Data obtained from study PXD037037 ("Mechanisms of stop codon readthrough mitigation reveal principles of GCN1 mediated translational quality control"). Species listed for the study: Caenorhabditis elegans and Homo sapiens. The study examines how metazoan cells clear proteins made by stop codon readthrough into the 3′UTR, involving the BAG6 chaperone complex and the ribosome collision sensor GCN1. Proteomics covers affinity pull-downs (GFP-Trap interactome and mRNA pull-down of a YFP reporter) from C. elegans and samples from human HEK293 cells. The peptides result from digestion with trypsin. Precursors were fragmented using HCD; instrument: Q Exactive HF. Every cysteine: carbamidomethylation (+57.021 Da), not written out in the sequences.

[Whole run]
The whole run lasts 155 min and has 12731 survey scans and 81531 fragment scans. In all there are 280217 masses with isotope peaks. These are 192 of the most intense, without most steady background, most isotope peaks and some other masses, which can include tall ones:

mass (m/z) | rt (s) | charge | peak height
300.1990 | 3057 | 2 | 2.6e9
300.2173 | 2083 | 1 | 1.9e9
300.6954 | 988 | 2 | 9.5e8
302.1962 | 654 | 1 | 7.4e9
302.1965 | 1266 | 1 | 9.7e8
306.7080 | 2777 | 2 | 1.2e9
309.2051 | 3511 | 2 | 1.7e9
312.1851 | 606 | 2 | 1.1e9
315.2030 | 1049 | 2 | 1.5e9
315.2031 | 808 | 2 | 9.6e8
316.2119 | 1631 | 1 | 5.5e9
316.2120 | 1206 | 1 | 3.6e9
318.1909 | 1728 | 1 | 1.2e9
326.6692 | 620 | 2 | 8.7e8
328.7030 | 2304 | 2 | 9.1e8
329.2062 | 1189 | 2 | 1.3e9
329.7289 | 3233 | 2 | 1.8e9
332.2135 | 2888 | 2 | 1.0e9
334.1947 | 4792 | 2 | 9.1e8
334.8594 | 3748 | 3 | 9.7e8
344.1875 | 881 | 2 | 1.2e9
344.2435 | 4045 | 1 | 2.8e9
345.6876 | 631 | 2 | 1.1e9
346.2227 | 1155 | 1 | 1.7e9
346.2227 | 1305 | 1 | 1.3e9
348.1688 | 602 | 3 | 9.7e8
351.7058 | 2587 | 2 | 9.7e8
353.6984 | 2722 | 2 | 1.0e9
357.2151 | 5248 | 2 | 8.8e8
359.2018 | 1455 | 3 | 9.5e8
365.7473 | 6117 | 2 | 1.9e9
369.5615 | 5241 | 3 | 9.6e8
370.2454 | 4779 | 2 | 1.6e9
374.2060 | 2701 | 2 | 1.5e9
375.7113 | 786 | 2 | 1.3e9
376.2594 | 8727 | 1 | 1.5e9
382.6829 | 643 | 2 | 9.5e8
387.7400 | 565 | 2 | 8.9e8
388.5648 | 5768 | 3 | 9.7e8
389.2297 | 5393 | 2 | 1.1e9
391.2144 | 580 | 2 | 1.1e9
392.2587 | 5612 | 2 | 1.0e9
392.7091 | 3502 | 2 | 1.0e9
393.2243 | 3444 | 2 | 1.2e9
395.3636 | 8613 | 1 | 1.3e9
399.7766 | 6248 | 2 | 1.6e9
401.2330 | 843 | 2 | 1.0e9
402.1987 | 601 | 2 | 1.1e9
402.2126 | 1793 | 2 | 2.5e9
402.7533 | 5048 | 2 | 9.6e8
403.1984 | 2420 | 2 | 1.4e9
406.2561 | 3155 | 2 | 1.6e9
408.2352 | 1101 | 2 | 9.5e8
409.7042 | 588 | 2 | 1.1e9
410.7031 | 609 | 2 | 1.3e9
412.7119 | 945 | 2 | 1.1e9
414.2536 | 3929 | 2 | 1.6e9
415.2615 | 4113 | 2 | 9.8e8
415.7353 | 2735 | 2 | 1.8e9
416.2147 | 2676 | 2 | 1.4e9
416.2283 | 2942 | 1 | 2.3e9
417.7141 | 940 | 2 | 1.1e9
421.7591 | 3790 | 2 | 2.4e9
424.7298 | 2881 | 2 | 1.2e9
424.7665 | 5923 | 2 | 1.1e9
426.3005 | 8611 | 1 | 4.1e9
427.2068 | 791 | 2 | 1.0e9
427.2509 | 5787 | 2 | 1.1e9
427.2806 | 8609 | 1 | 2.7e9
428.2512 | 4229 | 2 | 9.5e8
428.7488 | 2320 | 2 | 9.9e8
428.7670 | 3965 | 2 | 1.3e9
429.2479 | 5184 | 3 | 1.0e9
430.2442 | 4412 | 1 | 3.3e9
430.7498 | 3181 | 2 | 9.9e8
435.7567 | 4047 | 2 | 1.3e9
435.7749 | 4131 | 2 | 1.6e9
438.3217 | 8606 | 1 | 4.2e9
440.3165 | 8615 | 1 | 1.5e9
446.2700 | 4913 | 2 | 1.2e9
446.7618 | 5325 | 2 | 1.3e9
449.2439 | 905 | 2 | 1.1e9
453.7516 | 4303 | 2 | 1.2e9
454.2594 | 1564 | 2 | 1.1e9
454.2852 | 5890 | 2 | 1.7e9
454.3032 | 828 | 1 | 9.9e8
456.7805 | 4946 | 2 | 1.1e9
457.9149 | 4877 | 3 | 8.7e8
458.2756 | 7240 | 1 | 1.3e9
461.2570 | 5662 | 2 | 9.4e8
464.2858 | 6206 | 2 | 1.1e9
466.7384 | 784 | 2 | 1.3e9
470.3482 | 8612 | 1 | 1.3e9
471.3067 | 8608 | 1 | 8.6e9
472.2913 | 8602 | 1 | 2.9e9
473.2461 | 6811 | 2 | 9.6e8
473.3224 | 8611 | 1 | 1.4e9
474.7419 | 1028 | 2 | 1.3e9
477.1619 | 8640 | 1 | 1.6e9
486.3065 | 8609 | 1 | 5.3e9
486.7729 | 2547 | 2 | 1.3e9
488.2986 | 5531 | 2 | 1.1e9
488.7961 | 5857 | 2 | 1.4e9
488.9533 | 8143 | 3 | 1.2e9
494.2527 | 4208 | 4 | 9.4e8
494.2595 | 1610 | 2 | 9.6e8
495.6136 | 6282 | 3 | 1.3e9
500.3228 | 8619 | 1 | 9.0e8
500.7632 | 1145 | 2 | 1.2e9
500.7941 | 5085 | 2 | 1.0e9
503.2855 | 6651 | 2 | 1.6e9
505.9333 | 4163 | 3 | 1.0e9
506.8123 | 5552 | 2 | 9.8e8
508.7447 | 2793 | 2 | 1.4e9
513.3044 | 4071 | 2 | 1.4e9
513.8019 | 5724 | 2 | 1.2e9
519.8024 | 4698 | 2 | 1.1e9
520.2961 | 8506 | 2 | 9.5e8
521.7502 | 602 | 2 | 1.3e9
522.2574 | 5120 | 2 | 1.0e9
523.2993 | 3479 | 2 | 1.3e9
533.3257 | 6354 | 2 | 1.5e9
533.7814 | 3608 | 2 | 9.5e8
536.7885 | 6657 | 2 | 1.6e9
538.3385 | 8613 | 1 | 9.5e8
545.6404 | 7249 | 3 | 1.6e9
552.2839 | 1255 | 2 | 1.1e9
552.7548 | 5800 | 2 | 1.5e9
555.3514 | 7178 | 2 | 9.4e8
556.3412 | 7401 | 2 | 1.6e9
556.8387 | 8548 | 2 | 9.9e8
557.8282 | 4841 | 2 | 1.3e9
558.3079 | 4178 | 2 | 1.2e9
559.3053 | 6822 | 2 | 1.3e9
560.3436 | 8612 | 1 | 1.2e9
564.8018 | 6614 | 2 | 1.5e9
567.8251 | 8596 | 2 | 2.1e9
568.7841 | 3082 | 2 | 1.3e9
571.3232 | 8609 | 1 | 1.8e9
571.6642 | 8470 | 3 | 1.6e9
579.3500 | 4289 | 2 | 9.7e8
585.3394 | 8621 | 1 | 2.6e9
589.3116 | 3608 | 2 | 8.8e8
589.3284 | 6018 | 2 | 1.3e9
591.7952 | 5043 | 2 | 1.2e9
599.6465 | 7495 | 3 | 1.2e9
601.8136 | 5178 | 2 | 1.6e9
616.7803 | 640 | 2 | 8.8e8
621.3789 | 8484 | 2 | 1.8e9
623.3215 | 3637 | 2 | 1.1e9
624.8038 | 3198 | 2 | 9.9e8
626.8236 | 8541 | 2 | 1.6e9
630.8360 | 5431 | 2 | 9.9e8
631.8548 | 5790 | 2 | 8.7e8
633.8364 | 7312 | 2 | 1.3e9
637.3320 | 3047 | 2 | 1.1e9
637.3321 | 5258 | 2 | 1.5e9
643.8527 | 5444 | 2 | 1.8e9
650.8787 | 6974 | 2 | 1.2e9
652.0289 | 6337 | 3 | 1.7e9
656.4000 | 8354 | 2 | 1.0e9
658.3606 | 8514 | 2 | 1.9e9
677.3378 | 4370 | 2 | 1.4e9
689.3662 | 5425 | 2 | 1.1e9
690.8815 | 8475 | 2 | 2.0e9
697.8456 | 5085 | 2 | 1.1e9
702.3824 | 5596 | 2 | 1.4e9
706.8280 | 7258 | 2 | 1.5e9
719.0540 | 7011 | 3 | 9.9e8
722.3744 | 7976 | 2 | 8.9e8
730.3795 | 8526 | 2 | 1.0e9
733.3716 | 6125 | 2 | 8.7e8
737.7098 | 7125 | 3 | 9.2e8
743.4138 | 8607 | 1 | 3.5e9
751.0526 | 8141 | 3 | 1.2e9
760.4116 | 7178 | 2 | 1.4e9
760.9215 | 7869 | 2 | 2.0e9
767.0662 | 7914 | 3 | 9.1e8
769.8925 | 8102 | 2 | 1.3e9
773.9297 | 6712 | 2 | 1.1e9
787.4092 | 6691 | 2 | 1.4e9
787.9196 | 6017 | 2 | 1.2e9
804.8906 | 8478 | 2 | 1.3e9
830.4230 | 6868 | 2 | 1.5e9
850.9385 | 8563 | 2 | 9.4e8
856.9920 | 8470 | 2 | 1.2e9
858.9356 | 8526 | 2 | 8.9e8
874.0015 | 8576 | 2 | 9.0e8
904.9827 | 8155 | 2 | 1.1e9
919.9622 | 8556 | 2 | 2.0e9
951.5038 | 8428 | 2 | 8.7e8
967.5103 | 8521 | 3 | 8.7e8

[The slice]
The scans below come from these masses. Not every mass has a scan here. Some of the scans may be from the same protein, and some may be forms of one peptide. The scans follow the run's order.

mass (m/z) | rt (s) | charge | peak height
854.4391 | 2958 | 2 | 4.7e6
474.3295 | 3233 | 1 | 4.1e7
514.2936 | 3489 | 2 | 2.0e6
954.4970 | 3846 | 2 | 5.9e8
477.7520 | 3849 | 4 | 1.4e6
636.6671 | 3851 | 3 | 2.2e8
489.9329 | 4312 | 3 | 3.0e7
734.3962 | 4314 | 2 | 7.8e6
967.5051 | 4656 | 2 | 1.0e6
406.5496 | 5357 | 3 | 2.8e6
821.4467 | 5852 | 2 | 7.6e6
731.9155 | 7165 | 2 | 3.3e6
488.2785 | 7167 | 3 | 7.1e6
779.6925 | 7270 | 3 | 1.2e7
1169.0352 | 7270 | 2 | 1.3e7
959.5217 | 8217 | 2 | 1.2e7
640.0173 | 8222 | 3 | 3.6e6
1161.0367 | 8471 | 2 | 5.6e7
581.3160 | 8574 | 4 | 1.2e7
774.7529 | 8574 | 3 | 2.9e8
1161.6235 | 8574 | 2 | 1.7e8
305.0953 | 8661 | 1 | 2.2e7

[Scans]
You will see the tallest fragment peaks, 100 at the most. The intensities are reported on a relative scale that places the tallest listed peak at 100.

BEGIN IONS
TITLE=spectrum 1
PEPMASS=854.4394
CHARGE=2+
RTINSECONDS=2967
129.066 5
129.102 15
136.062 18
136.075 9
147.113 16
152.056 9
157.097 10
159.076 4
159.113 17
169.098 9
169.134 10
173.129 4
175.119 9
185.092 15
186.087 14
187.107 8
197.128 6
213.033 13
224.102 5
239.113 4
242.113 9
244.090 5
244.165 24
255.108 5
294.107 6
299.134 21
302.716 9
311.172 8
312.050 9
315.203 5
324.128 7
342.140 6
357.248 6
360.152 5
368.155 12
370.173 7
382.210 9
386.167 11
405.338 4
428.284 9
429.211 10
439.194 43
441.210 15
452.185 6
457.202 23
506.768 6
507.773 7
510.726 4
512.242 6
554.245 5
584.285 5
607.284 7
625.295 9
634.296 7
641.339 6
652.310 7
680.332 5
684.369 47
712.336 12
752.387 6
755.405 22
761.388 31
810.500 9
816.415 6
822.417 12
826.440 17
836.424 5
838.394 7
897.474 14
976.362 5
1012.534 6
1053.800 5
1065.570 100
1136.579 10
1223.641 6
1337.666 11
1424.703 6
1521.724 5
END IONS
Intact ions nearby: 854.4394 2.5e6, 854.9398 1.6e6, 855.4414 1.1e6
Likeliest peptide: SVPSGGSAPAAAAPSGGAAPK (0.99)
Peak assignments:
  1065.570 y13
  684.369 y8
  761.388 y19 2+
  244.165 y2
  457.202 int(PSGGSA)
  755.405 y9
  299.134 int(PSGG)
  826.440 y10
  159.113 a2
  147.113 y1
  129.102 y1-H2O
  441.210 int(PSGGAA)
  186.087 int(GGA)
  897.474 y11
  386.167 int(PSGGS)
  1337.666 y17
  382.210 int(PAAAA)
  242.113 int(PSG)
  625.295 b8-H2O
  169.098 b2-H2O
  311.172 int(APAA)
  187.107 b2
  370.173 int(PSGGA)
  1424.703 y18
  752.387 y19-H2O 2+
  1223.641 y15
  224.102 int(PSG-H2O)
  315.203 y3

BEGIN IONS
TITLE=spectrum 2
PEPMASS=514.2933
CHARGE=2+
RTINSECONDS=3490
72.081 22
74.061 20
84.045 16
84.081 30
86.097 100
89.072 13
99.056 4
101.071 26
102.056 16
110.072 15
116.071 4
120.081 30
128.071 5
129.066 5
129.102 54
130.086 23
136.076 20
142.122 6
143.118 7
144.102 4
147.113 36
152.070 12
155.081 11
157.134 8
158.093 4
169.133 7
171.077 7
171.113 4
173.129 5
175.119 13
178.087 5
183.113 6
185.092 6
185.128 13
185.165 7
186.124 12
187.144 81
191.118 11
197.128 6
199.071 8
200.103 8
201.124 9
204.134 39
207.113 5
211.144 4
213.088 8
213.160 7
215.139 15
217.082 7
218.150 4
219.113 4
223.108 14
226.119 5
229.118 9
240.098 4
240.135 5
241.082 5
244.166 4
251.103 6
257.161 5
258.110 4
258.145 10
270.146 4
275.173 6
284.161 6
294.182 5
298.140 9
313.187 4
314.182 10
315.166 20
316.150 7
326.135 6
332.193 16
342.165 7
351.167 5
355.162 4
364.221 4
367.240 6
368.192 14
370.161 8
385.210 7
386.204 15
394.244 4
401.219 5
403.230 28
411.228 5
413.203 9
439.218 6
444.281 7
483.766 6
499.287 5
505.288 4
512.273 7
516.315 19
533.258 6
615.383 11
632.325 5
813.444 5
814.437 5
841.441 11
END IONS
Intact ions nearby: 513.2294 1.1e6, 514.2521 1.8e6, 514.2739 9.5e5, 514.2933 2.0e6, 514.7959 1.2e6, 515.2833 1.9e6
Likeliest peptide: TIS[-18.0106]EVIAQGK (0.55) / TISE[-18.0106]VIAQGK (0.30)
The site of the modification is ambiguous.
Peak assignments, taking the likeliest candidate:
  86.097 imm L/I
  187.144 a2
  129.102 y1-H2O
  204.134 y2
  147.113 y1
  84.081 imm K-NH3
  403.230 y4
  101.071 imm Q
  130.086 y1-NH3
  72.081 imm V
  315.166 y3-NH3
  74.061 a1
  516.315 y5
  84.045 imm E-H2O
  332.193 y3
  102.056 imm E
  386.204 y4-NH3
  215.139 b2
  185.128 int(IA)
  186.124 y2-H2O
  615.383 y6
  314.182 y3-H2O
  413.203 b4
  298.140 int(S[-18.0106]EV)
  201.124 int(EV-CO)
  229.118 int(EV)
  199.071 int(S[-18.0106]E)
  157.134 int(IA-CO)
  200.103 int(AQ)
  385.210 a4
  185.165 int(VI-CO)
  512.273 b5
  213.160 int(VI)
  171.077 int(S[-18.0106]E-CO)
  197.128 b2-H2O
  284.161 b3
  183.113 int(IS[-18.0106])
  813.444 y8
  499.287 y5-NH3
  313.187 int(IAQ)
  505.288 precursor-H2O 2+

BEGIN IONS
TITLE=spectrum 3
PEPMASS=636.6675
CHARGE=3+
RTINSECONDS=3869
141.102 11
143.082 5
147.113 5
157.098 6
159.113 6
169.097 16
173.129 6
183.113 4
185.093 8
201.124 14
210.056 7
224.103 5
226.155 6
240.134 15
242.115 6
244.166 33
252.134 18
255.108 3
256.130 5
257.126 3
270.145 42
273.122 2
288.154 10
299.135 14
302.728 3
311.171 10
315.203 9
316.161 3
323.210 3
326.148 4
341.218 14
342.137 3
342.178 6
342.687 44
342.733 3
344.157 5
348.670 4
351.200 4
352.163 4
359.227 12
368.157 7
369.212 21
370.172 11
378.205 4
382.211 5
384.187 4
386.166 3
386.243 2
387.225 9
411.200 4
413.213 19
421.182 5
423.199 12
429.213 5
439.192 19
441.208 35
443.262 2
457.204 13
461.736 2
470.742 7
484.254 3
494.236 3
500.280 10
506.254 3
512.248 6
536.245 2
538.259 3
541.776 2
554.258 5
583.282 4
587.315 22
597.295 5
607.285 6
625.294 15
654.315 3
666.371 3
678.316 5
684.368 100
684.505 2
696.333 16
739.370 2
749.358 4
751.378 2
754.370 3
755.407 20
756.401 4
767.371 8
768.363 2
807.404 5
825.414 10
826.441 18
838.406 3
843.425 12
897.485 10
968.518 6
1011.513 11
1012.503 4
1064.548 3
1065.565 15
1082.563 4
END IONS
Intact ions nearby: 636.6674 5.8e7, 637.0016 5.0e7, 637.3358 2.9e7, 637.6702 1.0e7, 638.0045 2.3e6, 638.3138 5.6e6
Relative to scan 1, the neutral mass is about 200.12 Da heavier. Shared peaks include that scan's y1, y2, y3, y8, y9, y10, y11 and y13. Shifted by that mass: scan 1's b2 to 387.225 (b4 here).
Likeliest peptide: LSSVPSGGSAPAAAAPSGGAAPK (0.99)
Peak assignments:
  684.368 y8
  342.687 y8 2+
  270.145 b3-H2O
  441.208 int(PSGGAA)
  244.166 y2
  587.315 y7
  369.212 b4-H2O
  755.407 y9
  826.441 y10
  169.097 int(AP)
  240.134 int(APA)
  1065.565 y13
  299.135 int(PSGG)
  201.124 b2
  457.204 int(PSGGSA)
  843.425 b10
  359.227 a4
  370.172 int(PSGGA)
  1011.513 b12
  141.102 int(AP-CO)
  500.280 y6
  825.414 b10-H2O
  288.154 b3
  897.485 y11
  311.171 int(APAA)
  315.203 y3
  387.225 b4
  185.093 int(PS)
  173.129 a2
  226.155 y2-H2O
  968.518 y12
  157.098 int(PS-CO)
  242.115 int(PSG)
  382.211 int(PAAAA)
  256.130 int(SAP)
  147.113 y1
  224.103 int(PSG-H2O)
  143.082 int(AA)
  183.113 b2-H2O
  1082.563 b13
  378.205 y9 2+
  754.370 b9-H2O
  257.126 int(GGAA)
  1064.548 b13-H2O
  386.166 int(PSGGS)
  443.262 y5
  273.122 int(GGSA)
  386.243 y4

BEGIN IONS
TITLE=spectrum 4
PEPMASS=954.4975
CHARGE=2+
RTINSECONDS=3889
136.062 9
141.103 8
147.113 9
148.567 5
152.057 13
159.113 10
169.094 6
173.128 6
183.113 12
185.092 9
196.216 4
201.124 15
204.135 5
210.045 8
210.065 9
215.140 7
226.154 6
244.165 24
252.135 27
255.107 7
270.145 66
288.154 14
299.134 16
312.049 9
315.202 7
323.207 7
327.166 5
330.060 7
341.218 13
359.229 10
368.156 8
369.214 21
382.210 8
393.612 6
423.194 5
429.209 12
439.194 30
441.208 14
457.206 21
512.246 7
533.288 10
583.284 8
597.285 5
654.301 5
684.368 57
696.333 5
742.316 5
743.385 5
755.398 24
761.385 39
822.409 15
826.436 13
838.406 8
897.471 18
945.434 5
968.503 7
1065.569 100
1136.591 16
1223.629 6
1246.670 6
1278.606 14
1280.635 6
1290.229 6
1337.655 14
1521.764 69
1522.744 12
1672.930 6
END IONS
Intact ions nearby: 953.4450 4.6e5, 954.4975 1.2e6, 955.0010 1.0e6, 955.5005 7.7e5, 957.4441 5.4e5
The same neutral mass as scan 3, in a different charge state and at about the same time. Recurring here: that scan's y2, y3, y8, y9, y10, y11, y12 and y13.
Likeliest peptide: LSSVPSGGSAPAAAAPSGGAAPK (0.99)
Peak assignments:
  1065.569 y13
  1521.764 y19
  270.145 b3-H2O
  684.368 y8
  761.385 y19 2+
  244.165 y2
  755.398 y9
  369.214 b4-H2O
  457.206 int(PSGGSA)
  897.471 y11
  1136.591 y14
  299.134 int(PSGG)
  201.124 b2
  288.154 b3
  1337.655 y17
  441.208 int(PSGGAA)
  826.436 y10
  183.113 b2-H2O
  1522.744 b19
  533.288 y13 2+
  147.113 y1
  185.092 int(PS)
  382.210 int(PAAAA)
  968.503 y12
  315.202 y3
  226.154 y2-H2O
  1223.629 y15
  173.128 a2
  1280.635 y16
  327.166 int(SAPA)

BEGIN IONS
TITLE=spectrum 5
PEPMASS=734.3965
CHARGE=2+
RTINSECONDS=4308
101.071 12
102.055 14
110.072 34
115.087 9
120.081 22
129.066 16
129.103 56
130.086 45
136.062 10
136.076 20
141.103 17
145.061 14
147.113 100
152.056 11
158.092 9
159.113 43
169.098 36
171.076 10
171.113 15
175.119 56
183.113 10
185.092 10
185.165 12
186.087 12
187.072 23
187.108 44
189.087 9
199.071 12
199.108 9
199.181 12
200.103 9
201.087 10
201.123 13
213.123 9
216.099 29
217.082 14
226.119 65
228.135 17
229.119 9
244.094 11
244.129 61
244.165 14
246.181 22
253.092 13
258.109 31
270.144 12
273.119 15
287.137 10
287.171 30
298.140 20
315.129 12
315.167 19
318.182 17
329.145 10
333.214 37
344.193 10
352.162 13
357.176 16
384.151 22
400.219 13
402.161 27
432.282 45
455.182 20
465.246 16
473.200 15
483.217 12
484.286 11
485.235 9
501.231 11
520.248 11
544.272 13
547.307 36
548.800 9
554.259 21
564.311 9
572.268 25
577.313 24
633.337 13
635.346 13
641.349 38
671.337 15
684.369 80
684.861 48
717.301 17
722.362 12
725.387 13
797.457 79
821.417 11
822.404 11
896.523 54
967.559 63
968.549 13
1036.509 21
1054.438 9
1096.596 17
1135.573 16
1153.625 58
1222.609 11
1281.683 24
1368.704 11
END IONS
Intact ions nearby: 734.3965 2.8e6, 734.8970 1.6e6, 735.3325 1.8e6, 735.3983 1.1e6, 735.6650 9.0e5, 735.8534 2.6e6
Likeliest peptide: VSGAGEAVIHDVSVK (0.99)
Peak assignments:
  147.113 y1
  684.369 y6
  797.457 y7
  226.119 b3-H2O
  967.559 y9
  244.129 b3
  1153.625 y11
  129.103 y1-H2O
  896.523 y8
  684.861 y14 2+
  432.282 y4
  130.086 y1-NH3
  187.108 b2
  159.113 a2
  641.349 y13 2+
  333.214 y3
  169.098 b2-H2O
  547.307 y5
  110.072 imm H
  258.109 int(AGE)
  287.171 a4
  216.099 int(SGA)
  572.268 b7
  1281.683 y13
  577.313 y11 2+
  187.072 int(GE)
  246.181 y2
  554.259 b7-H2O
  1036.509 b11
  315.167 b4
  1096.596 y10
  129.066 int(GA)
  465.246 int(VIHD)
  1135.573 b12
  357.176 int(GEAV)
  671.337 b8
  273.119 int(SGAG)
  171.113 int(AV)
  102.055 imm E
  145.061 int(SG)
  544.272 a7
  352.162 int(HDV)
  253.092 int(HD)
  725.387 precursor-H2O 2+
  186.087 int(GAG)
  101.071 int(GA-CO)
  315.129 int(GAGE)
  483.217 b6-H2O
  1368.704 y14
  484.286 y9 2+
  1222.609 b13
  501.231 b6
  201.087 int(EA)
  329.145 int(AGEA)
  548.800 y10 2+

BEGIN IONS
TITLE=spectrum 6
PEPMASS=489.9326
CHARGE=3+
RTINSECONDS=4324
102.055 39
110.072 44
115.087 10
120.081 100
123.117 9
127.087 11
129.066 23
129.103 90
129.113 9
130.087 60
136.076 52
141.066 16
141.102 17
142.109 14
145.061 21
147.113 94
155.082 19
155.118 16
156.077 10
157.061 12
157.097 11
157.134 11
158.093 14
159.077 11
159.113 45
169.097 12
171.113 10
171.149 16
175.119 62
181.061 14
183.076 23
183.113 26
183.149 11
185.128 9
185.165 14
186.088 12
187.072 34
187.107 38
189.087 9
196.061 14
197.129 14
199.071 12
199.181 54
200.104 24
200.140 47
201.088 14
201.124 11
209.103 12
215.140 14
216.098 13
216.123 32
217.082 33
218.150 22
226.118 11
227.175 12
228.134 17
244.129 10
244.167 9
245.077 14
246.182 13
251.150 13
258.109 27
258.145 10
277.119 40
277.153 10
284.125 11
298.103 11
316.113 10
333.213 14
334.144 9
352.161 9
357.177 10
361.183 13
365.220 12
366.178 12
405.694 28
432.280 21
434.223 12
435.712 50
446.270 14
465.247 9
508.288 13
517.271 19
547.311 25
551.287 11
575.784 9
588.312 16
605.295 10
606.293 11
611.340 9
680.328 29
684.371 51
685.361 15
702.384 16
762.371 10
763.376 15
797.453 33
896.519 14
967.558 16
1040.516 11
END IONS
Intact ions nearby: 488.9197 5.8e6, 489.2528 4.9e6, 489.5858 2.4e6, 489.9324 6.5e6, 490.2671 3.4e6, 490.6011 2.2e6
The same neutral mass as scan 5, in a different charge state and at about the same time. The peaks in common include that scan's y2, y3, y4, y5, y6, y7, y8 and y9.
Likeliest peptide: VSGAGEAVIHDVSVK (0.99)
Peak assignments:
  147.113 y1
  129.103 y1-H2O
  130.087 y1-NH3
  684.371 y6
  159.113 a2
  110.072 imm H
  102.055 imm E
  187.107 b2
  797.453 y7
  258.109 int(AGE)
  547.311 y5
  432.280 y4
  967.558 y9
  333.213 y3
  896.519 y8
  216.098 int(SGA)
  246.182 y2
  186.088 int(GAG)
  366.178 int(IHD)
  169.097 b2-H2O
  226.118 b3-H2O
  244.129 b3
  357.177 int(GEAV)
  352.161 int(HDV)
  465.247 int(VIHD)

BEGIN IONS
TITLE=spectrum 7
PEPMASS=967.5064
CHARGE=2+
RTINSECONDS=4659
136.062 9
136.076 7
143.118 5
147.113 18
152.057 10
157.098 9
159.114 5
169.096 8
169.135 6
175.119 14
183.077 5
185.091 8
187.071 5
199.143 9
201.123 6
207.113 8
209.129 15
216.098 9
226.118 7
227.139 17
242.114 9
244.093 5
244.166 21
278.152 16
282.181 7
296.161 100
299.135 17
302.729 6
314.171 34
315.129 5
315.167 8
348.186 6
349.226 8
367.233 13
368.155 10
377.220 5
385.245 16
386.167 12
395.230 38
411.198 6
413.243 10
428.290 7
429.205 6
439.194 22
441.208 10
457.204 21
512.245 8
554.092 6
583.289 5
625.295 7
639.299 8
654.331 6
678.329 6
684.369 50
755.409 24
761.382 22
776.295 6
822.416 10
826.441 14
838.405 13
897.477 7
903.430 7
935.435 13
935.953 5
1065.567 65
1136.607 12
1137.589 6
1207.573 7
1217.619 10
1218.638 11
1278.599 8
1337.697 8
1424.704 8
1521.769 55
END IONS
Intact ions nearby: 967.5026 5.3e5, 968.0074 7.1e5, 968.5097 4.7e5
Relative to scan 3, the neutral mass is about 26.02 Da heavier. Shared peaks include scan 3's y1, y2, y8, y9, y10, y11 and y13. Shifted by that mass: that scan's b2 to 227.139, b3 to 314.171, b4 to 413.243.
Likeliest peptide: [+26.0157]-LSSVPSGGSAPAAAAPSGGAAPK (0.90)
Peak assignments:
  296.161 b3-H2O
  1065.567 y13
  1521.769 y19
  684.369 y8
  395.230 b4-H2O
  314.171 b3
  755.409 y9
  761.382 y19 2+
  244.166 y2
  457.204 int(PSGGSA)
  147.113 y1
  299.135 int(PSGG)
  227.139 b2
  385.245 a4
  209.129 b2-H2O
  826.441 y10
  386.167 int(PSGGS)
  1136.607 y14
  441.208 int(PSGGAA)
  413.243 b4
  242.114 int(PSG)
  157.098 int(PS-CO)
  199.143 a2
  216.098 int(GSA)
  185.091 int(PS)
  1424.704 y18
  1337.697 y17
  169.096 int(AP)
  897.477 y11

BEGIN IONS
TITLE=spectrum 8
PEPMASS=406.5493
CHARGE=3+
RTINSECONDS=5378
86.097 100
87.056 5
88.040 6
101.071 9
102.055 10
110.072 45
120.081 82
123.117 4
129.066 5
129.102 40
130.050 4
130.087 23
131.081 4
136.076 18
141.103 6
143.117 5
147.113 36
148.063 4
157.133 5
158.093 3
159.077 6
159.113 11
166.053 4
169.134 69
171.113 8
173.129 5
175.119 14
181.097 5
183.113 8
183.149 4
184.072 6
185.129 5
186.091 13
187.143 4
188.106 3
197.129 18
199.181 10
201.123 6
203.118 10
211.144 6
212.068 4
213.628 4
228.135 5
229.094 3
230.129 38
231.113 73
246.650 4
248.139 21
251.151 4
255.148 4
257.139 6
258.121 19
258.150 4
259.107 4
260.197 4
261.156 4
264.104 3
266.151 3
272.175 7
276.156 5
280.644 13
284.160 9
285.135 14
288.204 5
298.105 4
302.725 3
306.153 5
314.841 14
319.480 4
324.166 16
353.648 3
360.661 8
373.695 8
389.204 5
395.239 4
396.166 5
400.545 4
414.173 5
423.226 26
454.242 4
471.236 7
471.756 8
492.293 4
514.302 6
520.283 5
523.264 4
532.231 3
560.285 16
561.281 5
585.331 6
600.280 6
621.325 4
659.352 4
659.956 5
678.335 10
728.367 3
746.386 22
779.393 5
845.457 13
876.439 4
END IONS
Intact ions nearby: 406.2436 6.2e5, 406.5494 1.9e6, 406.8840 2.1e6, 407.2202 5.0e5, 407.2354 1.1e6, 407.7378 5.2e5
Likeliest peptide: QFPVSVHFEK (0.99)
Peak assignments:
  120.081 imm F
  110.072 imm H
  129.102 y1-H2O
  147.113 y1
  423.226 y3
  130.087 y1-NH3
  746.386 y6
  248.139 a2
  258.121 b2-H2O
  324.166 int(SVH)
  560.285 y4
  314.841 y8 3+
  845.457 y7
  280.644 y4 2+
  102.055 imm E
  101.071 a1
  284.160 int(PVS)
  373.695 y6 2+
  471.756 y8 2+
  471.236 int(SVHF)
  389.204 b7-H2O 2+
  276.156 y2
  400.545 precursor-H2O 3+
  258.150 y2-H2O
  259.107 b2-NH3
  659.352 y5
  454.242 b4-H2O
  266.151 int(PVS-H2O)
  728.367 y6-H2O

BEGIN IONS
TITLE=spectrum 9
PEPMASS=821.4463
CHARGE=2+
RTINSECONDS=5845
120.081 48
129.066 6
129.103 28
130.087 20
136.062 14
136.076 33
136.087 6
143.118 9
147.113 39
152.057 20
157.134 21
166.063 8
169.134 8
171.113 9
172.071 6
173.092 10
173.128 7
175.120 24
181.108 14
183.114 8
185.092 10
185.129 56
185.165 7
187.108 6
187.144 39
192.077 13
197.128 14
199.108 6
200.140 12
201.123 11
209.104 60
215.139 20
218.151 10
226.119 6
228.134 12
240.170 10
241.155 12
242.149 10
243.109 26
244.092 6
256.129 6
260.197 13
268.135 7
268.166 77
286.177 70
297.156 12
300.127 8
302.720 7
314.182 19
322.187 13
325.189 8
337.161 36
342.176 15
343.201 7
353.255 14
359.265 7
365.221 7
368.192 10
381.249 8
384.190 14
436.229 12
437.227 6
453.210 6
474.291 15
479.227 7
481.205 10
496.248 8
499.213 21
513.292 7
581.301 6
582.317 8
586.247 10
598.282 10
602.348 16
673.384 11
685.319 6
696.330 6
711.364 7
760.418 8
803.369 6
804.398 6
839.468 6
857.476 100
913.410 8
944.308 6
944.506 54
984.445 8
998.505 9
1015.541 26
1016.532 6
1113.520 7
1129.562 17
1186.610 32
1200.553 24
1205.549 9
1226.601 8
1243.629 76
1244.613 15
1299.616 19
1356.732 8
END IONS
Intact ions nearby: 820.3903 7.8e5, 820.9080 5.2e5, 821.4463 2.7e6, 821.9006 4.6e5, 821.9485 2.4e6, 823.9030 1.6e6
Likeliest peptide: LATLGGNASPSAQDVLK (0.99)
Peak assignments:
  857.476 y8
  268.166 b3-H2O
  1243.629 y13
  286.177 b3
  185.129 b2
  944.506 y9
  187.144 int(TL-CO)
  147.113 y1
  1186.610 y12
  129.103 y1-H2O
  243.109 int(GNA)
  1015.541 y10
  499.213 int(PSAQD)
  157.134 a2
  215.139 int(TL)
  130.087 y1-NH3
  602.348 y5
  474.291 y4
  342.176 int(LGGN)
  384.190 int(PSAQ)
  197.128 int(TL-H2O)
  260.197 y2
  228.134 int(LGG)
  673.384 y6
  185.092 int(SP)
  598.282 int(PSAQDV)
  173.092 int(AT)
  143.118 int(LG-CO)
  998.505 y10-NH3
  171.113 int(LG)
  760.418 y7
  381.249 b4-H2O
  1226.601 y13-NH3
  359.265 y3
  839.468 y8-H2O
  244.092 int(QD)
  172.071 int(GN)
  256.129 int(ASP)

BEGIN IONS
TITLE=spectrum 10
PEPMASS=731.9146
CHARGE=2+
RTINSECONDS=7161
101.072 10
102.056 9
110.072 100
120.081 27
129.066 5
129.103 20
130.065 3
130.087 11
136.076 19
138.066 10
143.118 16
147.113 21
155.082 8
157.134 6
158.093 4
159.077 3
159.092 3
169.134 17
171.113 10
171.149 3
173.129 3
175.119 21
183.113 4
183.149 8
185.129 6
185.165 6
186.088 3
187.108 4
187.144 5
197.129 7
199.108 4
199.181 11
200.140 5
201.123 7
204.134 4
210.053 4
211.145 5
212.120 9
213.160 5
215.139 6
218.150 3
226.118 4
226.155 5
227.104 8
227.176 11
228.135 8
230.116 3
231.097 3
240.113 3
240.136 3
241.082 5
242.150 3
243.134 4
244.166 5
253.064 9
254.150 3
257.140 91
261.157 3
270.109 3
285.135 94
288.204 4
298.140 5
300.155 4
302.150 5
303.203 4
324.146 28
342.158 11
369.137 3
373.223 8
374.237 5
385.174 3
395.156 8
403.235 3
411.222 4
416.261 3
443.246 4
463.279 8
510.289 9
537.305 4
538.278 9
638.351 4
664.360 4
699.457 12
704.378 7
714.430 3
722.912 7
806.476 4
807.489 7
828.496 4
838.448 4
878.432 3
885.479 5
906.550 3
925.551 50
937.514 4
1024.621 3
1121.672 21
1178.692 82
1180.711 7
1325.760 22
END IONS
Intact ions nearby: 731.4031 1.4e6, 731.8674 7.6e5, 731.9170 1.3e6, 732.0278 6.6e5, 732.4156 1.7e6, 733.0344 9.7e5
Likeliest peptide: HFGPVPEALVQIR (0.99)
Peak assignments:
  110.072 imm H
  285.135 b2
  257.140 a2
  1178.692 y11
  925.551 y8
  324.146 b3-H2O
  120.081 imm F
  1325.760 y12
  175.119 y1
  1121.672 y10
  169.134 int(PV-CO)
  699.457 y6
  342.158 b3
  101.072 imm Q
  538.278 b5
  102.056 imm E
  228.135 int(VQ)
  155.082 int(GP)
  463.279 y8 2+
  227.104 int(PE)
  722.912 precursor-H2O 2+
  197.129 int(PV)
  185.165 int(LV-CO)
  157.134 int(AL-CO)
  185.129 int(AL)
  302.150 int(FGP)
  213.160 int(LV)
  298.140 int(PEA)
  200.140 int(VQ-CO)
  158.093 y1-NH3
  411.222 int(PEAL)
  199.108 int(PE-CO)
  288.204 y2
  638.351 int(PEALVQ)
  828.496 y7
  254.150 int(GPV)
  242.150 int(QI)
  416.261 y3
  1024.621 y9

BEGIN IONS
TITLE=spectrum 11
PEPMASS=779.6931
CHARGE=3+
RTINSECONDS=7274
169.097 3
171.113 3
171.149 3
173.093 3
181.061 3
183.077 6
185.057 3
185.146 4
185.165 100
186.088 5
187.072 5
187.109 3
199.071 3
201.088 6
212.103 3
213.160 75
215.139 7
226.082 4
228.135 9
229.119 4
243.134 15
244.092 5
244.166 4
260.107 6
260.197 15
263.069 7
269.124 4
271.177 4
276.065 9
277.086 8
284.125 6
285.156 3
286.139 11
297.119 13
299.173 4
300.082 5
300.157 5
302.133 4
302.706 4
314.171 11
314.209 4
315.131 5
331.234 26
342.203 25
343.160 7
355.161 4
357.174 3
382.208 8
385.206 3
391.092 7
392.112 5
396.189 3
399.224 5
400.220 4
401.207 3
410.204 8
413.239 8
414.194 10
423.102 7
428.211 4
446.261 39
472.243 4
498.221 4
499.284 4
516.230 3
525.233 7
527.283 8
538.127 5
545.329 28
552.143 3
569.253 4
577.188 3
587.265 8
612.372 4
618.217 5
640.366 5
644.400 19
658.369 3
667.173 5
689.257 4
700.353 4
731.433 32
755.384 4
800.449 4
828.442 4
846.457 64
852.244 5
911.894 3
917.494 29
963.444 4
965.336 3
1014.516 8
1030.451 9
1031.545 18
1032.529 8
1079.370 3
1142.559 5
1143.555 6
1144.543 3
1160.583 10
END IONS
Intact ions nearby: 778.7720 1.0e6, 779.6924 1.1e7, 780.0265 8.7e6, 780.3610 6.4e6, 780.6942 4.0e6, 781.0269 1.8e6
Likeliest peptide: VLEAGGLDCDM[+15.9949]ENAN[+0.9840]SVVDALK (0.99)
Peak assignments:
  185.165 a2
  213.160 b2
  846.457 y8
  446.261 y4
  731.433 y7
  917.494 y9
  545.329 y5
  331.234 y3
  342.203 b3
  644.400 y6
  1031.545 y10
  243.134 int(LE)
  260.197 y2
  297.119 int(ENA-H2O)
  314.171 int(LEA)
  286.139 int(GLD)
  1160.583 y11
  276.065 int(DC)
  1030.451 b10
  228.135 int(GGL)
  1014.516 y10-NH3
  527.283 b6
  413.239 b4
  277.086 int(M[+15.9949]E)
  423.102 int(CDM[+15.9949])
  263.069 int(DM[+15.9949])
  343.160 int(GGLD)
  215.139 int(LE-CO)
  391.092 int(DCD)
  1143.555 y11-NH3
  201.088 int(EA)
  183.077 int(EA-H2O)
  284.125 int(N[+0.9840]SV-H2O)
  640.366 b7
  392.112 int(DM[+15.9949]E)
  315.131 int(ENA)
  1142.559 y11-H2O
  186.088 int(NA)
  300.157 int(DAL)
  399.224 int(VDAL)
  538.127 int(DCDM[+15.9949])
  187.072 int(AN[+0.9840])
  244.092 int(EN)
  499.284 a6
  612.372 a7
  299.173 int(AGGL)
  302.133 int(N[+0.9840]SV)
  226.082 int(EN-H2O)
  828.442 y8-H2O
  314.209 a3
  229.119 int(LD)
  171.113 int(GL)
  173.093 int(EA-CO)
  169.097 int(SV-H2O)
  385.206 int(VVDA)
  552.143 int(CDM[+15.9949]E)
  187.109 int(SV)

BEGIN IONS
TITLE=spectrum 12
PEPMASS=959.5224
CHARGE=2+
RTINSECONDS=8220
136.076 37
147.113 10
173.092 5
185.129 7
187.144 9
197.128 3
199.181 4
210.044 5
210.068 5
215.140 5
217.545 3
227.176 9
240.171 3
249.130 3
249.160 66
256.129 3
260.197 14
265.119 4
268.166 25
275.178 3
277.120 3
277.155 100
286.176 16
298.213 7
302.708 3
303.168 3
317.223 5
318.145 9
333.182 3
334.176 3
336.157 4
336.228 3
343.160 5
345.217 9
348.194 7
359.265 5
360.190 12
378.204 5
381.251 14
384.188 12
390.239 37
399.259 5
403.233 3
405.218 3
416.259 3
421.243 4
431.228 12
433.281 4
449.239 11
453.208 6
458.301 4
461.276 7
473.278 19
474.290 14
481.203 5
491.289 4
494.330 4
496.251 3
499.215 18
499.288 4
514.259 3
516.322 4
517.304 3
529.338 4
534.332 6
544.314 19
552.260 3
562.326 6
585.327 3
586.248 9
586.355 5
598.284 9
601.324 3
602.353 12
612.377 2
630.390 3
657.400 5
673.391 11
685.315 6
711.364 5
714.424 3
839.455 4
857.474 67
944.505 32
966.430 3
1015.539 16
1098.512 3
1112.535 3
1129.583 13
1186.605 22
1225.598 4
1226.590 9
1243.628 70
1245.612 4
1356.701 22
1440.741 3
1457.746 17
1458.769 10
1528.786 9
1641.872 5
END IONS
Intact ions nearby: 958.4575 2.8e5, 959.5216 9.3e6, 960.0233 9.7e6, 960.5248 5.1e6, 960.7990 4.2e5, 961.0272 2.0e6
Compared with scan 9, the neutral mass is about 276.15 Da heavier. The peaks in common include that scan's y4, y5, y6, y8, y9, y10, y12 and y13. Shifted by that mass: that scan's b2 to 461.276 (b4 here), b3 to 562.326 (b5 here).
Likeliest peptide: YLLATLGGNASPSAQDVLK (0.99)
Peak assignments:
  277.155 b2
  1243.628 y13
  857.474 y8
  249.160 a2
  136.076 imm Y
  390.239 b3
  944.505 y9
  268.166 int(LAT-H2O)
  1186.605 y12
  1356.701 y14
  544.314 b5-H2O
  499.215 int(PSAQD)
  1457.746 y15
  286.176 int(LAT)
  1015.539 y10
  474.290 y4
  260.197 y2
  1129.583 y11
  384.188 int(PSAQ)
  602.353 y5
  673.391 y6
  147.113 y1
  598.284 int(PSAQDV)
  227.176 int(LL)
  187.144 int(TL-CO)
  1528.786 y16
  1226.590 y13-NH3
  185.129 int(LA)
  461.276 b4
  298.213 int(LLA)
  562.326 b5
  534.332 a5
  359.265 y3
  173.092 int(AT)
  399.259 int(LLAT)
  657.400 b6-H2O
  215.140 int(TL)
  343.160 int(QDV)
  1641.872 y17
  839.455 y8-H2O
  199.181 int(LL-CO)
  433.281 a4
  256.129 int(ASP)
  197.128 int(TL-H2O)
  714.424 b7-H2O
  1440.741 y15-NH3
  585.327 y5-NH3

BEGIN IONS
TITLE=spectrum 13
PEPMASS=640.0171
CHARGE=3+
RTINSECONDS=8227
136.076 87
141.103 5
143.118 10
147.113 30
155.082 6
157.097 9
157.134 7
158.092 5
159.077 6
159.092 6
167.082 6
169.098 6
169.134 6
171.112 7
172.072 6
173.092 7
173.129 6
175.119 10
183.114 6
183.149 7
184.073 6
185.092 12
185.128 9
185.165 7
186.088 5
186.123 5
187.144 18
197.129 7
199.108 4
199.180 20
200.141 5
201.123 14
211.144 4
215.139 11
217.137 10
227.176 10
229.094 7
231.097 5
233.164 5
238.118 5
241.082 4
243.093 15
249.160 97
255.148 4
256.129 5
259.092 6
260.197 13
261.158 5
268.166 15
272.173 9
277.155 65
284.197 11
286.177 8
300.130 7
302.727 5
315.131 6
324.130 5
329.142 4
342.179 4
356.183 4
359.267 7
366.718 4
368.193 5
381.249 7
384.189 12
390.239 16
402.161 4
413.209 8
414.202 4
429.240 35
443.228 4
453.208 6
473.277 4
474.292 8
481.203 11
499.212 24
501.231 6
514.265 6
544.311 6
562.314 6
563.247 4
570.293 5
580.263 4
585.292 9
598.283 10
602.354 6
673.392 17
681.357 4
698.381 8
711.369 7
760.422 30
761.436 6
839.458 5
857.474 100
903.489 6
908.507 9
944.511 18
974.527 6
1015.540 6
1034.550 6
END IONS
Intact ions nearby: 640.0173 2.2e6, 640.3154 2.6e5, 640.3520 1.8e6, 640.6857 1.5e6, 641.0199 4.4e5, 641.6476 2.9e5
The same neutral mass as scan 12, in a different charge state and at about the same time. The peaks in common include scan 12's y2, y3, y4, y5, y6, y8, y9 and y10.
Likeliest peptide: YLLATLGGNASPSAQDVLK (0.99)
Peak assignments:
  857.474 y8
  249.160 a2
  136.076 imm Y
  277.155 b2
  429.240 y8 2+
  760.422 y7
  147.113 y1
  499.212 int(PSAQD)
  199.180 int(LL-CO)
  187.144 int(TL-CO)
  944.511 y9
  673.392 y6
  390.239 b3
  268.166 int(LAT-H2O)
  260.197 y2
  185.092 int(SP)
  384.189 int(PSAQ)
  215.139 int(TL)
  143.118 int(LG-CO)
  598.283 int(PSAQDV)
  227.176 int(LL)
  185.128 int(LA)
  585.292 y12-NH3 2+
  157.097 int(SP-CO)
  286.177 int(LAT)
  474.292 y4
  171.112 int(LG)
  359.267 y3
  197.129 int(TL-H2O)
  229.094 int(GGN)
  173.092 int(AT)
  157.134 int(LA-CO)
  300.130 int(GGNA)
  602.354 y5
  974.527 b10
  544.311 b5-H2O
  903.489 b9
  167.082 int(SP-H2O)
  155.082 int(AT-H2O)
  159.077 int(AS)
  315.131 int(AQD)
  172.072 int(GN)
  1015.540 y10
  839.458 y8-H2O
  256.129 int(ASP)
  238.118 int(ASP-H2O)
  158.092 int(NA-CO)
  186.088 int(NA)
  342.179 int(LGGN)
  402.161 int(SAQD)

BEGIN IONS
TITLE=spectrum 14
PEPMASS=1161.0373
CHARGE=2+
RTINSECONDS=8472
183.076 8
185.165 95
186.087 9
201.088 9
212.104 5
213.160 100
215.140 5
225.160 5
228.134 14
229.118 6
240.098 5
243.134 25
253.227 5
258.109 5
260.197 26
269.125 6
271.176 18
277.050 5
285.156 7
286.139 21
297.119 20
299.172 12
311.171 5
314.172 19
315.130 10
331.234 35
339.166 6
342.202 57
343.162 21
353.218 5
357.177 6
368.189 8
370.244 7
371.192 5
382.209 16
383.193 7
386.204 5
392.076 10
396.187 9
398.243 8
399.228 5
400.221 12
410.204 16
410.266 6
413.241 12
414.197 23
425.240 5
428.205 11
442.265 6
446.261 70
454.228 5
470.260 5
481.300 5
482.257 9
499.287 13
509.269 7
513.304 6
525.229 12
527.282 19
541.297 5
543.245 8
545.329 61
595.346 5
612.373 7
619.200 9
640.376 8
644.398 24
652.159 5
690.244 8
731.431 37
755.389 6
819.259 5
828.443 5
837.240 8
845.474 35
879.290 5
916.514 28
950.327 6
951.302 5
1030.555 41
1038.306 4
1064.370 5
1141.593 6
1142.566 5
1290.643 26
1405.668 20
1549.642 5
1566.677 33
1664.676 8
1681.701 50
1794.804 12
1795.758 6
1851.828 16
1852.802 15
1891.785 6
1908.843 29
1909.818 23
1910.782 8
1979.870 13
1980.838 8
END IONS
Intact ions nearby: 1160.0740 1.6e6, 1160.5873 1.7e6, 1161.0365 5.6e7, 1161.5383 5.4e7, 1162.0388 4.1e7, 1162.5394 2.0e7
Likeliest peptide: unidentified

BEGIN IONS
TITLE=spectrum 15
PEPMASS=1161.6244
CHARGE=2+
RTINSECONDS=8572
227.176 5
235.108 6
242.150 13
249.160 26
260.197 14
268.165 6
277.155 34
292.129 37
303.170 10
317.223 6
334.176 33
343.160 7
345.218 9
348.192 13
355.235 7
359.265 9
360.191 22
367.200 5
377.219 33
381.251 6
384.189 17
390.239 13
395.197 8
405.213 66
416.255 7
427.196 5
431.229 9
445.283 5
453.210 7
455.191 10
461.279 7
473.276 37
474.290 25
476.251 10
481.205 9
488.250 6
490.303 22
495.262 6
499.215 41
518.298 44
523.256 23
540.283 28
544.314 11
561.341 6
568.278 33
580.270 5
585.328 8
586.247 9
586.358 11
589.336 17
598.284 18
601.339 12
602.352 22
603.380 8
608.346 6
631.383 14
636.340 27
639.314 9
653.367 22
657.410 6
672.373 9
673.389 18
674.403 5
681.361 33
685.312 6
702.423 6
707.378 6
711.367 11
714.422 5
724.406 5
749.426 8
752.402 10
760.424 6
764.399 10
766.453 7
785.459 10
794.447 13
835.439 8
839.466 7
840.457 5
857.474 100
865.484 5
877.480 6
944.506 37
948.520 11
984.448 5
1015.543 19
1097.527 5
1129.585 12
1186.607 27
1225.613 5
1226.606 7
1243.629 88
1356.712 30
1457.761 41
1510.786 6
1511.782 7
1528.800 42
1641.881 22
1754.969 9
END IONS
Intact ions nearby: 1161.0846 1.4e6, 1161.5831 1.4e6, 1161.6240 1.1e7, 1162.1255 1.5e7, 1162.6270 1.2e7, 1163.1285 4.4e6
Against scan 12, this peptide measures about 404.20 Da heavier. Recurring here: that scan's y10, y11, y12, y13, y14, y15, y16 and y17. Moved by the same mass: scan 12's b3 to 794.447 (b7 here), b4 to 865.484 (b8 here).
Likeliest peptide: YLGAYLLATLGGNASPSAQDVLK (0.99)
Peak assignments:
  857.474 y8
  1243.629 y13
  405.213 b4
  1528.800 y16
  499.215 int(PSAQD)
  1457.761 y15
  292.129 int(GAY)
  944.506 y9
  277.155 b2
  681.361 b6
  334.176 b3
  377.219 a4
  568.278 b5
  1356.712 y14
  540.283 a5
  1186.607 y12
  249.160 a2
  474.290 y4
  1641.881 y17
  602.352 y5
  653.367 a6
  1015.543 y10
  598.284 int(PSAQDV)
  673.389 y6
  384.189 int(PSAQ)
  260.197 y2
  348.192 int(AYL)
  794.447 b7
  390.239 int(YLL)
  242.150 int(LGA)
  1129.585 y11
  948.520 b9-H2O
  359.265 y3
  1754.969 y18
  585.328 y5-NH3
  343.160 int(QDV)
  461.279 int(AYLL)
  766.453 a7
  839.466 y8-H2O
  1226.606 y13-NH3
  1511.782 y16-NH3
  235.108 int(AY)
  1510.786 y16-H2O
  760.424 y7
  865.484 b8
  227.176 int(LL)
  1225.613 y13-H2O

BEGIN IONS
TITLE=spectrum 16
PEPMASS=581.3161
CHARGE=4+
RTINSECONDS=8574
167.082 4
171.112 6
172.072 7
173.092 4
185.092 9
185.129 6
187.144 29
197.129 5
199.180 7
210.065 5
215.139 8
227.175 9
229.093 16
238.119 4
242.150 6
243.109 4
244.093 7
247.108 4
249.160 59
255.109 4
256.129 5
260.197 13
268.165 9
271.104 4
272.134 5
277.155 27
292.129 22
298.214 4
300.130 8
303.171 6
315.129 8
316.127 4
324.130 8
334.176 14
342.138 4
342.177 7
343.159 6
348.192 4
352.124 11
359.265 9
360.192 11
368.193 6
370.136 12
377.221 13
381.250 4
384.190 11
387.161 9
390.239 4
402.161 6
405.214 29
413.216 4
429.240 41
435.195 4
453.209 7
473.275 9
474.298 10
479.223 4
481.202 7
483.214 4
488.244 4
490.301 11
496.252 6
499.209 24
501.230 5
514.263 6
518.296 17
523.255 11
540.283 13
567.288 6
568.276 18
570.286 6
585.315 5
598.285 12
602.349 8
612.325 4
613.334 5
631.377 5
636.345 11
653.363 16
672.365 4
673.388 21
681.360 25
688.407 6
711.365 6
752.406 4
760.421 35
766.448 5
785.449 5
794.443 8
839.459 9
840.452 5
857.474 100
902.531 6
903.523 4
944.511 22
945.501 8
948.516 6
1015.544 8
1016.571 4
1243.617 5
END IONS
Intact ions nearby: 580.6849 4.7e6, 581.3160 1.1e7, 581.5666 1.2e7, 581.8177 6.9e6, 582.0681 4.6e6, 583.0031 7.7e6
Same neutral mass as scan 15, in a different charge state and at about the same time. The peaks in common include scan 15's y2, y3, y5, y6, y7, y8, y9 and y10.
Likeliest peptide: YLGAYLLATLGGNASPSAQDVLK (0.99)
Peak assignments:
  857.474 y8
  249.160 a2
  429.240 y8 2+
  760.421 y7
  405.214 b4
  187.144 int(TL-CO)
  277.155 b2
  681.360 b6
  292.129 int(GAY)
  944.511 y9
  673.388 y6
  568.276 b5
  229.093 int(GGN)
  653.363 a6
  334.176 b3
  540.283 a5
  377.221 a4
  260.197 y2
  598.285 int(PSAQDV)
  384.190 int(PSAQ)
  839.459 y8-H2O
  359.265 y3
  185.092 int(SP)
  227.175 int(LL)
  1015.544 y10
  315.129 int(AQD)
  602.349 y5
  794.443 b7
  215.139 int(TL)
  300.130 int(GGNA)
  199.180 int(LL-CO)
  342.177 int(LGGN)
  244.093 int(QD)
  172.072 int(GN)
  171.112 int(LG)
  402.161 int(SAQD)
  343.159 int(QDV)
  242.150 int(LGA)
  948.516 b9-H2O
  185.129 int(LA)
  840.452 y8-NH3
  197.129 int(TL-H2O)
  256.129 int(ASP)
  766.448 a7
  167.082 int(SP-H2O)
  173.092 int(AT)
  238.119 int(ASP-H2O)
  243.109 int(GNA)
  390.239 int(YLL)
  348.192 int(AYL)
  298.214 int(LLA)

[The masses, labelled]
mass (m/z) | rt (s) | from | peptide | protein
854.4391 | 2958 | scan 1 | SVPSGGSAPAAAAPSGGAAPK | rplp-2.1
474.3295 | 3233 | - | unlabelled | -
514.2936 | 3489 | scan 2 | TIS[-18.0106]EVIAQGK (site uncertain) | rplp-2.1
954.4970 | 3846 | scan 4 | LSSVPSGGSAPAAAAPSGGAAPK | rplp-2.1
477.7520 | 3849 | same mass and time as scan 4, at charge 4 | LSSVPSGGSAPAAAAPSGGAAPK | rplp-2.1
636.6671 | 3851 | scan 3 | LSSVPSGGSAPAAAAPSGGAAPK | rplp-2.1
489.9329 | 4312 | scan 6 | VSGAGEAVIHDVSVK | F37C4.5
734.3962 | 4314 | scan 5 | VSGAGEAVIHDVSVK | F37C4.5
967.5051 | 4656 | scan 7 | [+26.0157]-LSSVPSGGSAPAAAAPSGGAAPK | rplp-2.1
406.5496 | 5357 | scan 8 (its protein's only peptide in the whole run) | QFPVSVHFEK | rha-2 (rests on one peptide)
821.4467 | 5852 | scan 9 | LATLGGNASPSAQDVLK | rplp-2.1
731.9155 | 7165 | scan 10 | HFGPVPEALVQIR | immp-1
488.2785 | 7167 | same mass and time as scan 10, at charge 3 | HFGPVPEALVQIR | immp-1
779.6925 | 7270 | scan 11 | VLEAGGLDCDM[+15.9949]ENAN[+0.9840]SVVDALK | rplp-2.1
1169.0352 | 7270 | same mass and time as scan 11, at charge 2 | VLEAGGLDCDM[+15.9949]ENAN[+0.9840]SVVDALK | rplp-2.1
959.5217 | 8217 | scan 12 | YLLATLGGNASPSAQDVLK | rplp-2.1
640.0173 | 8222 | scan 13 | YLLATLGGNASPSAQDVLK | rplp-2.1
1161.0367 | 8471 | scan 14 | unlabelled | -
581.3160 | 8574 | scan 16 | YLGAYLLATLGGNASPSAQDVLK | rplp-2.1
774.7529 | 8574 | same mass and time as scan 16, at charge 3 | YLGAYLLATLGGNASPSAQDVLK | rplp-2.1
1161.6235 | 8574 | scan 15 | YLGAYLLATLGGNASPSAQDVLK | rplp-2.1
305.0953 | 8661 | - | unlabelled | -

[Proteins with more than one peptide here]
- Scans 1, 2, 3, 4, 7, 9, 11, 12, 13, 15 and 16: 7 peptides of Large ribosomal subunit protein P2 (rplp-2.1, O01504). These scans cover residues 3-47, 50-59 and 62-84 of its 107 residues.